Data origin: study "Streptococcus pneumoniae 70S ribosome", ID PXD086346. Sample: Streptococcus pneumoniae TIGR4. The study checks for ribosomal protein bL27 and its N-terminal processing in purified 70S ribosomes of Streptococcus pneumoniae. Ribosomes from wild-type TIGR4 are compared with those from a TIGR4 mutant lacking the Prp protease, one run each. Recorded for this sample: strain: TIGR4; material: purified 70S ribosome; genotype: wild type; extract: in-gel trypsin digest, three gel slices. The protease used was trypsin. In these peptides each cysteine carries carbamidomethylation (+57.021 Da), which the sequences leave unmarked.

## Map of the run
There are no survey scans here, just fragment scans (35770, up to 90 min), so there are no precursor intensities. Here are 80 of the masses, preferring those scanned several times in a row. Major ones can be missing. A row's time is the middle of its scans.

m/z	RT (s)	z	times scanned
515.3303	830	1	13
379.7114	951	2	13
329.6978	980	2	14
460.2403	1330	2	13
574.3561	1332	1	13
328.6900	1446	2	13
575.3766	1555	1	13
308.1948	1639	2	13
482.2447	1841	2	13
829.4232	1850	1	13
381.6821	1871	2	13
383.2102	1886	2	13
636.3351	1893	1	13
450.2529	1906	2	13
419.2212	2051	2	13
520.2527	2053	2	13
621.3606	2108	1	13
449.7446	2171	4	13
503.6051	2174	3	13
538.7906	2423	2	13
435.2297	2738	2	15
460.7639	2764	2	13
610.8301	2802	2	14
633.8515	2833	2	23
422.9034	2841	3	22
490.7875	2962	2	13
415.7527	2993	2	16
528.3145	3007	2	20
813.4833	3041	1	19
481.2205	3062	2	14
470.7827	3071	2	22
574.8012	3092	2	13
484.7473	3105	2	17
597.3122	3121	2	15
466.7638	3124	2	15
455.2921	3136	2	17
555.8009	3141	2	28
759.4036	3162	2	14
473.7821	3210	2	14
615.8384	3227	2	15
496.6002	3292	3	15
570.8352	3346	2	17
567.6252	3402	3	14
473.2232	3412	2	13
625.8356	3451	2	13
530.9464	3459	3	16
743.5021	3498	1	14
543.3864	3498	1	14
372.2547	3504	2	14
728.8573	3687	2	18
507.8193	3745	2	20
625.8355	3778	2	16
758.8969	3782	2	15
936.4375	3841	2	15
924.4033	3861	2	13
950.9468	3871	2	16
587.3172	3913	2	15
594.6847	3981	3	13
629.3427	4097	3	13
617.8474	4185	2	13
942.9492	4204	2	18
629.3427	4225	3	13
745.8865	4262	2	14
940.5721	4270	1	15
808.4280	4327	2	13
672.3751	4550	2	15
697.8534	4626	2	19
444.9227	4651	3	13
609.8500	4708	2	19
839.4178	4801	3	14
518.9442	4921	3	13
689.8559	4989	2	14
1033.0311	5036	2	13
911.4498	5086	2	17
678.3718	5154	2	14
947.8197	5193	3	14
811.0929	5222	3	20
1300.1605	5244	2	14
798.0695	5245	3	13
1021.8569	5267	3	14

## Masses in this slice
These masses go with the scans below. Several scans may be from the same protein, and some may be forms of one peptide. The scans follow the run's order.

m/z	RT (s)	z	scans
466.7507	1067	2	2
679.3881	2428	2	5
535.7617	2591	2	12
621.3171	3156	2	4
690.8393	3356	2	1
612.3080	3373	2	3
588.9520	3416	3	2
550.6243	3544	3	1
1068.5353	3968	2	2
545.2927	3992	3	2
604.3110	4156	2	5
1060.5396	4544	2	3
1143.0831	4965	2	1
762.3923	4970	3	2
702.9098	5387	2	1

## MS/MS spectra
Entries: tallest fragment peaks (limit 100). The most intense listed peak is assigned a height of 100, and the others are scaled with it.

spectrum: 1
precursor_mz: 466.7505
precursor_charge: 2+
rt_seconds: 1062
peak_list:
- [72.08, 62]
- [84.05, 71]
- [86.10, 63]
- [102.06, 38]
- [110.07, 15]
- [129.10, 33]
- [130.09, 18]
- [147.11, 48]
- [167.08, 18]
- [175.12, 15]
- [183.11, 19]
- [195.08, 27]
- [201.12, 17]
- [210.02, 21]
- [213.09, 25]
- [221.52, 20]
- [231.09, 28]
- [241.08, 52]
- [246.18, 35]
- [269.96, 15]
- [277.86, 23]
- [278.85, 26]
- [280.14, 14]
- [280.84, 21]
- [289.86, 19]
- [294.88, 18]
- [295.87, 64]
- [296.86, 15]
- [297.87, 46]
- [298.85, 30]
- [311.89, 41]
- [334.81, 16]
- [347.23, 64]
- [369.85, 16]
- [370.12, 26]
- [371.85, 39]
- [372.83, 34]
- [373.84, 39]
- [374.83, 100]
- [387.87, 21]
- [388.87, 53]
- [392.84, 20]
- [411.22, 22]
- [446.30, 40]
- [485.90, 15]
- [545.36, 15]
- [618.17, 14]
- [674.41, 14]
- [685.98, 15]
ID: EEEVVTVK, probability 0.99
Source protein: Small ribosomal subunit protein bS1 (rpsA, Q8CWR9)
Peak assignments: y3 (347.23), imm(V) (72.08), b2-H2O (241.08), y1 (147.11), y4 (446.30), a1 (102.06), y2 (246.18), y1-H2O (129.10), a2 (231.09), b3-H2O (370.12), y1-NH3 (130.09), y5 (545.36), y6 (674.41)

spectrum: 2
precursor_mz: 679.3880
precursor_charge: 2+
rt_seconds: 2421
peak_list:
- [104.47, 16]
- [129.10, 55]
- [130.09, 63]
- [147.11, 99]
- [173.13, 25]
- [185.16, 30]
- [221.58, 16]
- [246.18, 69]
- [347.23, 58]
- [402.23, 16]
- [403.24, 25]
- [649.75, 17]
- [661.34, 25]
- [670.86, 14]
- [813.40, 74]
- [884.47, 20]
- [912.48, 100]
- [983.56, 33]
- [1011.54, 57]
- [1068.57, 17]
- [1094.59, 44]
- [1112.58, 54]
Against scan 1, the neutral mass is about 425.28 Da heavier. Shared peaks include that scan's y1, y2 and y3.
ID: LVGREEEVVTVK, probability 0.99
Source protein: Small ribosomal subunit protein bS1 (rpsA, Q8CWR9)
Peak assignments: b8 (912.48), y1 (147.11), b7 (813.40), y2 (246.18), y1-NH3 (130.09), y3 (347.23), b9 (1011.54), y1-H2O (129.10), b10 (1112.58), b10-H2O (1094.59), a2 (185.16), y7++ (402.23)

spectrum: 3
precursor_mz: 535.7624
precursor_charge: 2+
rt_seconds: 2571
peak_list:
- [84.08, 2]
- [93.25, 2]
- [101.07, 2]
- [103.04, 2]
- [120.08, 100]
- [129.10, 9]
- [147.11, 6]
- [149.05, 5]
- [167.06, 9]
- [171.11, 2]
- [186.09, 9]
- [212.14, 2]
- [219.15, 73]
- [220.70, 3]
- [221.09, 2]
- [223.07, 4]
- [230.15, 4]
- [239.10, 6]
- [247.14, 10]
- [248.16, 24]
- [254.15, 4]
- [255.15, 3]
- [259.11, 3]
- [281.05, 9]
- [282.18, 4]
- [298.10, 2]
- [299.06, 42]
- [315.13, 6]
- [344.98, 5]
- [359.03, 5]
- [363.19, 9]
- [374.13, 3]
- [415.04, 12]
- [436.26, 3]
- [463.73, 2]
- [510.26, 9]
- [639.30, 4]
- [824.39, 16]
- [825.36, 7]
ID: FVGQEFDTK, probability 0.99
Source protein: Small ribosomal subunit protein bS1 (rpsA, Q8CWR9)
Peak assignments: imm(F) (120.08), a2 (219.15), y2 (248.16), y7 (824.39), b2 (247.14), y4 (510.26), y3 (363.19), internal GQ (186.09), y1-H2O (129.10), internal GQE (315.13), y1 (147.11), y5 (639.30), y2-H2O (230.15), imm(K-NH3) (84.08), imm(Q) (101.07)

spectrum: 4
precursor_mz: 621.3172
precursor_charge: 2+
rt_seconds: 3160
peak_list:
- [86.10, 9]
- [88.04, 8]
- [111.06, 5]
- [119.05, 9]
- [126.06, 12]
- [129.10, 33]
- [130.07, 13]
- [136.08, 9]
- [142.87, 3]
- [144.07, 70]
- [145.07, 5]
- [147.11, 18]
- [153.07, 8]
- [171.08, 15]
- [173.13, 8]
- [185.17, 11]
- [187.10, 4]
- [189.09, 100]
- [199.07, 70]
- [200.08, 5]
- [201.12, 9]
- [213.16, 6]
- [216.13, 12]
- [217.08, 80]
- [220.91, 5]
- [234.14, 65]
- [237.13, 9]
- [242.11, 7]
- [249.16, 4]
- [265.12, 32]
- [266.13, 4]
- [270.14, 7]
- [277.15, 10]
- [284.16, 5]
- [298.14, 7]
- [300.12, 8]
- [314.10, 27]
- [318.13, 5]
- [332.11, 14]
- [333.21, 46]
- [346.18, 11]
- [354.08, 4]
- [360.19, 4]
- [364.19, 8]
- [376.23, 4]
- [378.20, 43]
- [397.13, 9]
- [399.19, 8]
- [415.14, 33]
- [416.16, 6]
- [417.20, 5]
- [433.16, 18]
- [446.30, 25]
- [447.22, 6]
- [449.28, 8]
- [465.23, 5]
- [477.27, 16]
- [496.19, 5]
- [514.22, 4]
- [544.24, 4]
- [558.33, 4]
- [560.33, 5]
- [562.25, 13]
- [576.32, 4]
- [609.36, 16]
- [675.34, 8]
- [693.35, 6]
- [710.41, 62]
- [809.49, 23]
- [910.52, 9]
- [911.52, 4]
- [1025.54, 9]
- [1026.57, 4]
ID: DTDTVTYLVSK, probability 0.99
Source protein: Small ribosomal subunit protein bS1 (rpsA, Q8CWR9)
Peak assignments: a2 (189.09), b2 (217.08), b2-H2O (199.07), y2 (234.14), y6 (710.41), y3 (333.21), internal TYL (378.20), b4-H2O (415.14), internal TY (265.12), b3-H2O (314.10), y4 (446.30), y7 (809.49), y1 (147.11), b4 (433.16), y5 (609.36), internal VTYL (477.27), b3 (332.11), y2-H2O (216.13), internal LV-CO (185.17), internal YL (277.15), y9 (1025.54), internal TV (201.12), imm(Y) (136.08), internal TY-CO (237.13), y8 (910.52), imm(L/I) (86.10), a1 (88.04), internal TDT-H2O (300.12), internal TV-CO (173.13), internal LV (213.16), internal TDTV (417.20), internal TDT (318.13), internal TYL-H2O (360.19), internal YL-CO (249.16), b5-H2O (514.22)

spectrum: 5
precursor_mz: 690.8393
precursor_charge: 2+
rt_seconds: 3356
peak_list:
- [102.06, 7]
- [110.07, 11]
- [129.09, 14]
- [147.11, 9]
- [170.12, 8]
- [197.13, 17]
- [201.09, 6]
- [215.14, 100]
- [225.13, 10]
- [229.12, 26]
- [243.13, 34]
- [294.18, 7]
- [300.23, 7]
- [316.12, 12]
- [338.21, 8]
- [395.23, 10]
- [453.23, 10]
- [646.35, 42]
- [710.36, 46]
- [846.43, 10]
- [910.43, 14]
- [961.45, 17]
ID: EILDAEPAM[Oxidation]TFK, probability 0.99
Source protein: ABC transporter, ATP-binding/permease protein (SP_2075, A0A0H2USC5)
Peak assignments: a2 (215.14), y6 (710.36), y6-CH4SO (646.35), b2 (243.13), internal LD (229.12), y8 (910.43), b2-H2O (225.13), b4-H2O (453.23), y3 (395.23), y1 (147.11), a1 (102.06), y2 (294.18)

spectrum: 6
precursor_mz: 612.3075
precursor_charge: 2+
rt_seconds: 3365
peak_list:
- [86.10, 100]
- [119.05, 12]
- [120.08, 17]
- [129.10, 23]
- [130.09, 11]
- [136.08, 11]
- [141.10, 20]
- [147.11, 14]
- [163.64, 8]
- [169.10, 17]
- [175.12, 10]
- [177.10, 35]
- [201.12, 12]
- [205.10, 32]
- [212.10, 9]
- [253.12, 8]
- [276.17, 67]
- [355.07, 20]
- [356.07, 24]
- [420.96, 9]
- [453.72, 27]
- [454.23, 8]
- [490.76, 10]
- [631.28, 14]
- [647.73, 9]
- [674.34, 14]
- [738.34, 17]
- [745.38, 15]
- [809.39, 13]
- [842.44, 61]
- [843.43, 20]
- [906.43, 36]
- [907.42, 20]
ID: GFIPASM[Oxidation]LDTR, probability 0.99
Source protein: Small ribosomal subunit protein bS1 (rpsA, Q8CWR9)
Peak assignments: imm(L/I) (86.10), y2 (276.17), y8-CH4SO (842.44), y8 (906.43), a2 (177.10), b2 (205.10), y8++ (453.72), internal PA-CO (141.10), y6 (738.34), internal PA (169.10), imm(F) (120.08), y6-CH4SO (674.34), y7 (809.39), y1 (175.12)

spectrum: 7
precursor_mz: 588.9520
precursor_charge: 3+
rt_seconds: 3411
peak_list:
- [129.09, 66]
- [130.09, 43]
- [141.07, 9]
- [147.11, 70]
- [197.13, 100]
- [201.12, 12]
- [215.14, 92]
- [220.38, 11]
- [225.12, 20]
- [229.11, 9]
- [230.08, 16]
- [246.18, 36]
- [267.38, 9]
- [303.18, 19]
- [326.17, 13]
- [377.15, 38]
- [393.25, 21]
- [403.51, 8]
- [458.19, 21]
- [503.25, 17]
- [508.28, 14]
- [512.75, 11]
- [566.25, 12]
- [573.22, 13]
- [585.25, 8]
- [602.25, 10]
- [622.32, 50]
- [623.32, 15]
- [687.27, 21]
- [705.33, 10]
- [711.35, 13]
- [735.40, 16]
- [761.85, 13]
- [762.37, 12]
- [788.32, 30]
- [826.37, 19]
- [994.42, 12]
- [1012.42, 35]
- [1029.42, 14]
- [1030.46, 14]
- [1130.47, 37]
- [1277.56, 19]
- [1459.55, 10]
ID: ELTNDRDADINDFVK, probability 0.99
Source protein: Small ribosomal subunit protein bS1 (rpsA, Q8CWR9)
Peak assignments: y3++ (197.13), a2 (215.14), y1 (147.11), y5 (622.32), y1-NH3 (130.09), internal NDF (377.15), y2 (246.18), b9-H2O (1012.42), y3 (393.25), b2-H2O (225.12), b7-H2O (826.37), internal ND (230.08), y6 (735.40), y4 (508.28), b9 (1030.46), b3-H2O (326.17), y13++ (761.85), y12++ (711.35)

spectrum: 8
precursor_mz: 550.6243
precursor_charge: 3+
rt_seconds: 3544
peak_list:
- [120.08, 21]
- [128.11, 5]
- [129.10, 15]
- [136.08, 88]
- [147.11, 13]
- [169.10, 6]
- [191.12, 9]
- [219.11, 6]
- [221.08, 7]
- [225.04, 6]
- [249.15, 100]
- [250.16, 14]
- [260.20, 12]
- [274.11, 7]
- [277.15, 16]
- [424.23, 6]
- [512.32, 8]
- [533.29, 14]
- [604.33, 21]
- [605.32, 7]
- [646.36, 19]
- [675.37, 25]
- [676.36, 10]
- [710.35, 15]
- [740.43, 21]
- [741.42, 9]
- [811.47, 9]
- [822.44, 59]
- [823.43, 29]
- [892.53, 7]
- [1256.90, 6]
Against scan 5, this peptide measures about 269.19 Da heavier. Recurring here: that scan's y1 and y6. Moved by the same mass: that scan's b2 to 512.32 (b4 here).
ID: IREILDAEPAM[Oxidation]TFK, probability 0.90
Source protein: ABC transporter, ATP-binding/permease protein (SP_2075, A0A0H2USC5)
Peak assignments: b6 (740.43), imm(F) (120.08), y6-CH4SO (646.36), y2-NH3 (277.15), y1-H2O (129.10), y6 (710.35), y1 (147.11), b7 (811.47), b3-H2O++ (191.12), b4 (512.32)

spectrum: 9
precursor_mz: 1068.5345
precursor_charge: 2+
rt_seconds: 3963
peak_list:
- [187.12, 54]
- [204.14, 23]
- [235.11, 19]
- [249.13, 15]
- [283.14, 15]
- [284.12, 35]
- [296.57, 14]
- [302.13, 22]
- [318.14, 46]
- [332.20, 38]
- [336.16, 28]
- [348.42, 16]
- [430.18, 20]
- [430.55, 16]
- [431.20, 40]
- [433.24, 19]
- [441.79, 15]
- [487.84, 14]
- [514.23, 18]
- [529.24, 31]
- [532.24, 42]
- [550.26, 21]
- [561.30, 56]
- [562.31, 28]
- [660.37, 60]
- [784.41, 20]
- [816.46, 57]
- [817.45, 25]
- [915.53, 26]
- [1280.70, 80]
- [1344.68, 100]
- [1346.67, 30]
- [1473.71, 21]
ID: DVSFTIEPGQM[Oxidation]VGVVGATGAGK, probability 0.98
Source protein: ABC transporter, ATP-binding/permease protein (SP_2075, A0A0H2USC5)
Peak assignments: y15 (1344.68), y15-CH4SO (1280.70), y8 (660.37), y10 (816.46), y7 (561.30), internal SFT-H2O (318.14), b5-H2O (532.24), b4-H2O (431.20), y4 (332.20), b3-H2O (284.12), internal PGQM[Oxidation]V (529.24), internal SFT (336.16), y11 (915.53), y2 (204.14), b3 (302.13), y16 (1473.71), b5 (550.26), y5 (433.24), internal SF (235.11), internal FT (249.13)

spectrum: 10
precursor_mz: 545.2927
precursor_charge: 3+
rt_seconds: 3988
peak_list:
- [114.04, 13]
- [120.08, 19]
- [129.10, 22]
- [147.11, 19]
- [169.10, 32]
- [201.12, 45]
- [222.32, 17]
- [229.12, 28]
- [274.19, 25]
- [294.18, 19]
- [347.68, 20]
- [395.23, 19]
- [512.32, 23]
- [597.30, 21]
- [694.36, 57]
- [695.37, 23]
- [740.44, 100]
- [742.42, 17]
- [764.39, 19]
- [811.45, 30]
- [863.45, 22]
Relative to scan 8, this peptide measures about 15.99 Da lighter. Recurring here: scan 8's b4, b6 and y1. Moved by the same mass: scan 8's y6 to 694.36.
ID: IREILDAEPAMTFK, probability 0.99
Source protein: ABC transporter, ATP-binding/permease protein (SP_2075, A0A0H2USC5)
Peak assignments: b6 (740.44), y6 (694.36), internal LD-CO (201.12), internal PA (169.10), internal LD (229.12), b4 (512.32), y1-H2O (129.10), y5 (597.30), y6++ (347.68), imm(F) (120.08), y2 (294.18), y1 (147.11), y3 (395.23)

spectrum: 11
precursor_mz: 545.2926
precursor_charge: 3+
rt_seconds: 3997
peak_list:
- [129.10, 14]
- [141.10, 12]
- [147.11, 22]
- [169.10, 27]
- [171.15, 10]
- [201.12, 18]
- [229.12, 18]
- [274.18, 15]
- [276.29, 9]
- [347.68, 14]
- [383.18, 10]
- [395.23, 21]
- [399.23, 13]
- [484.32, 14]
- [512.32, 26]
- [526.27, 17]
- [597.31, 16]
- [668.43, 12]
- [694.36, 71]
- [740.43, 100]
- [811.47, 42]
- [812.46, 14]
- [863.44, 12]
Same precursor as scan 10 and at about the same time. The peaks in common include that scan's b4, b6, y1, y3, y5, y6 and y6++.
ID: IREILDAEPAMTFK, probability 0.99
Source protein: ABC transporter, ATP-binding/permease protein (SP_2075, A0A0H2USC5)
Peak assignments: b6 (740.43), y6 (694.36), b7 (811.47), internal PA (169.10), b4 (512.32), y1 (147.11), y3 (395.23), y4 (526.27), y5 (597.31), y6++ (347.68), a4 (484.32), b3 (399.23), internal PA-CO (141.10)

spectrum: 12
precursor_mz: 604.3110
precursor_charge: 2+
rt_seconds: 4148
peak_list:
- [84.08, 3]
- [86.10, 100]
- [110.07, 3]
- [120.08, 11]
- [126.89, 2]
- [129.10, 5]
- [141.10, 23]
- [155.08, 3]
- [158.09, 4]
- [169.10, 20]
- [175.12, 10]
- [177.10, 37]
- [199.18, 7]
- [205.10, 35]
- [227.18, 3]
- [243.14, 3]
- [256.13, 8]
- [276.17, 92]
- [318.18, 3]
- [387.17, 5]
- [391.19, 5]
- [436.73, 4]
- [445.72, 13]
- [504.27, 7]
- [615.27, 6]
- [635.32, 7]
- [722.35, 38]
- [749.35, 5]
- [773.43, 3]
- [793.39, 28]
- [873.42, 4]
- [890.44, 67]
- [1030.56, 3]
Against scan 6, the neutral mass is about 15.99 Da lighter. Shared peaks include that scan's b2, y1 and y2. Moved by the same mass, divided by the ion's charge: scan 6's y6 to 722.35, y7 to 793.39, y8 to 890.44, y8++ to 445.72.
ID: GFIPASMLDTR, probability 0.99
Source protein: Small ribosomal subunit protein bS1 (rpsA, Q8CWR9)
Peak assignments: imm(L/I) (86.10), y2 (276.17), y8 (890.44), y6 (722.35), a2 (177.10), b2 (205.10), y7 (793.39), internal PA-CO (141.10), internal PA (169.10), y8++ (445.72), imm(F) (120.08), y1 (175.12), internal PAS (256.13), y5 (635.32), y4 (504.27), internal PASM (387.17), y3 (391.19), y8-NH3 (873.42), y1-NH3 (158.09), y8-H2O++ (436.73), b3 (318.18)

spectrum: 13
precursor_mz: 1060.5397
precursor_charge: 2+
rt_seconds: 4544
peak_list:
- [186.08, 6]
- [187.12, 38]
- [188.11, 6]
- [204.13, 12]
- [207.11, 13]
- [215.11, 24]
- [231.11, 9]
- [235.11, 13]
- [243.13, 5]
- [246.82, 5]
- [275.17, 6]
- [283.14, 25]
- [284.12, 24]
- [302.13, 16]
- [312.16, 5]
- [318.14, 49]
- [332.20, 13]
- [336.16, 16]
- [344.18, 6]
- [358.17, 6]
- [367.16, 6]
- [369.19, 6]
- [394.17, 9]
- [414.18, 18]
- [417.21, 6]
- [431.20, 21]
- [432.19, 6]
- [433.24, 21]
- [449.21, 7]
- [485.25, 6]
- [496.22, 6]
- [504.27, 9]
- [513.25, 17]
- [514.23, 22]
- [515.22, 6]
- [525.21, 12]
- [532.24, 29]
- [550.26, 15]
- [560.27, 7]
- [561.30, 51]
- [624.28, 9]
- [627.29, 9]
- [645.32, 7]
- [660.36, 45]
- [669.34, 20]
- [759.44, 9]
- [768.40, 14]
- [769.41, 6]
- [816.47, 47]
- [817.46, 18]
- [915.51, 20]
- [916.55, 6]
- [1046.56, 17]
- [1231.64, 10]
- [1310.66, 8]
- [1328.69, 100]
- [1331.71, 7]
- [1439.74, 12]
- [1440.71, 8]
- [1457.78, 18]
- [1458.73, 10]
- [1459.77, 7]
Compared with scan 9, this peptide measures about 15.99 Da lighter. Recurring here: that scan's b5, y2, y4, y5, y7, y8, y10 and y11. Moved by the same mass: that scan's y15 to 1328.69.
ID: DVSFTIEPGQMVGVVGATGAGK, probability 0.99
Source protein: ABC transporter, ATP-binding/permease protein (SP_2075, A0A0H2USC5)
Peak assignments: y15 (1328.69), y7 (561.30), internal SFT-H2O (318.14), y10 (816.47), y8 (660.36), b5-H2O (532.24), internal PGQ (283.14), b3-H2O (284.12), y5 (433.24), y11 (915.51), internal PGQM (414.18), internal PGQMV (513.25), y12 (1046.56), b3 (302.13), internal SFT (336.16), b5 (550.26), internal SF-CO (207.11), internal SF (235.11), y4 (332.20), y16-H2O (1439.74), y2 (204.13), y14 (1231.64), y6 (504.27), y9 (759.44), y16-NH3 (1440.71), b6-H2O (645.32), y3 (275.17), internal TIE (344.18), internal IE (243.13)

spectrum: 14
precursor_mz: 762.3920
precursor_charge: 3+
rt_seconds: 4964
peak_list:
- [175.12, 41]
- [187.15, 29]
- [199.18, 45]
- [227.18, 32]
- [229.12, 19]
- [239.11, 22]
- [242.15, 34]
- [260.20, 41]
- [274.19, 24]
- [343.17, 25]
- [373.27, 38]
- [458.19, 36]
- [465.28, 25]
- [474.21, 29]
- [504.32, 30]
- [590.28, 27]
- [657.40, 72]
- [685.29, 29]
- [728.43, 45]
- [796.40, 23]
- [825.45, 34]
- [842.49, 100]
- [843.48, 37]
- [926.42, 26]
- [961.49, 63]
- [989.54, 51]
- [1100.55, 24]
ID: IQTFSYADIEQFNAGNLVVR, probability 0.90
Source protein: ABC transporter, ATP-binding/permease protein (SP_2075, A0A0H2USC5)
Peak assignments: y8 (842.49), y6 (657.40), y9 (989.54), y7 (728.43), y1 (175.12), b2 (242.15), y8-NH3 (825.45), b8 (926.42), y2 (274.19), internal DI (229.12)

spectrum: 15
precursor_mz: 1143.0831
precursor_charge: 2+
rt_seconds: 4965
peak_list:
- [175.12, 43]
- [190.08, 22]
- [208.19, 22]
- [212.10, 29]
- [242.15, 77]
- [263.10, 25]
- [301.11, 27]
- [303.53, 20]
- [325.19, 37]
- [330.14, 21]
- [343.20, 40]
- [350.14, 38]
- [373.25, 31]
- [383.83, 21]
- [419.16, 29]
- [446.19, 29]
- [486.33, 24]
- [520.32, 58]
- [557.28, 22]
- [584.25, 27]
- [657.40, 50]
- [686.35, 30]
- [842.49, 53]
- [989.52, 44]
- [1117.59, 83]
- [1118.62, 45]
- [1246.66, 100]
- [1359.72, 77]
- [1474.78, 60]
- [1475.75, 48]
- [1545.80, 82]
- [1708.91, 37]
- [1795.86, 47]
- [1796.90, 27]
Same neutral mass as scan 14, in a different charge state and at about the same time. Recurring here: scan 14's b2, y1, y6 and y8.
ID: IQTFSYADIEQFNAGNLVVR, probability 0.99
Source protein: ABC transporter, ATP-binding/permease protein (SP_2075, A0A0H2USC5)
Peak assignments: y11 (1246.66), y10 (1117.59), y14 (1545.80), y12 (1359.72), b2 (242.15), y13 (1474.78), y8 (842.49), y6 (657.40), y16 (1795.86), y1 (175.12), b3 (343.20), internal YAD (350.14), b3-H2O (325.19), y3 (373.25), y4 (486.33)

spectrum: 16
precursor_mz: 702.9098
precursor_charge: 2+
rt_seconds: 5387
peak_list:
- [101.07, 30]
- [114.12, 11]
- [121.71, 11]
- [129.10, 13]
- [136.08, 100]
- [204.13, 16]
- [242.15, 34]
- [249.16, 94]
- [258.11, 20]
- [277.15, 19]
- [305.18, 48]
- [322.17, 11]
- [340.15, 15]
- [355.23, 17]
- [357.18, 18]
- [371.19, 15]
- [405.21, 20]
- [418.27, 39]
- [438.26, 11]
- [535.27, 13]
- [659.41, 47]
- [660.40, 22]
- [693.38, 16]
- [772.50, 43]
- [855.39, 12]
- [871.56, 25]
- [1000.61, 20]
ID: YLQEVLGALLTGK, probability 0.99
Source protein: ABC transporter, ATP-binding/permease protein (SP_2075, A0A0H2USC5)
Peak assignments: imm(Y) (136.08), a2 (249.16), y3 (305.18), y7 (659.41), y8 (772.50), y4 (418.27), internal LQ (242.15), imm(Q) (101.07), y9 (871.56), y10 (1000.61), internal QE (258.11), b3 (405.21), b2 (277.15), internal LGAL (355.23), y2 (204.13), internal LQE (371.19), y1-H2O (129.10)

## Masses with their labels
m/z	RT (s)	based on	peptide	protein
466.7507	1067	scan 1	EEEVVTVK	rpsA
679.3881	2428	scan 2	LVGREEEVVTVK	rpsA
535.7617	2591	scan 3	FVGQEFDTK	rpsA
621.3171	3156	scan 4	DTDTVTYLVSK	rpsA
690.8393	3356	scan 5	EILDAEPAM[Oxidation]TFK	ABC transporter, ATP-binding/permease protein (A0A0H2USC5)
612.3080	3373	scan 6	GFIPASM[Oxidation]LDTR	rpsA
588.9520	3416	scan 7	ELTNDRDADINDFVK	rpsA
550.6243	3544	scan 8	IREILDAEPAM[Oxidation]TFK	ABC transporter, ATP-binding/permease protein (A0A0H2USC5)
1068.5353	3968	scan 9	DVSFTIEPGQM[Oxidation]VGVVGATGAGK	ABC transporter, ATP-binding/permease protein (A0A0H2USC5)
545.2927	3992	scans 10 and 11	IREILDAEPAMTFK	ABC transporter, ATP-binding/permease protein (A0A0H2USC5)
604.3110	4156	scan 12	GFIPASMLDTR	rpsA
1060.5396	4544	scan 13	DVSFTIEPGQMVGVVGATGAGK	ABC transporter, ATP-binding/permease protein (A0A0H2USC5)
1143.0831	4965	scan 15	IQTFSYADIEQFNAGNLVVR	ABC transporter, ATP-binding/permease protein (A0A0H2USC5)
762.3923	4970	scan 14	IQTFSYADIEQFNAGNLVVR	ABC transporter, ATP-binding/permease protein (A0A0H2USC5)
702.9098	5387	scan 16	YLQEVLGALLTGK	ABC transporter, ATP-binding/permease protein (A0A0H2USC5)

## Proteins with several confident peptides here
- Scans 1, 2, 3, 4, 6, 7 and 12: 6 peptides of Small ribosomal subunit protein bS1 (rpsA, Q8CWR9). These scans cover residues 49-63, 80-90, 102-113, 131-141 and 149-157 of its 400 residues.
- Scans 5, 8, 9, 10, 11, 13, 14, 15 and 16: 5 peptides of ABC transporter, ATP-binding/permease protein (SP_2075, A0A0H2USC5). These scans cover residues 33-45, 93-112, 303-316 and 346-367 of its 564 residues.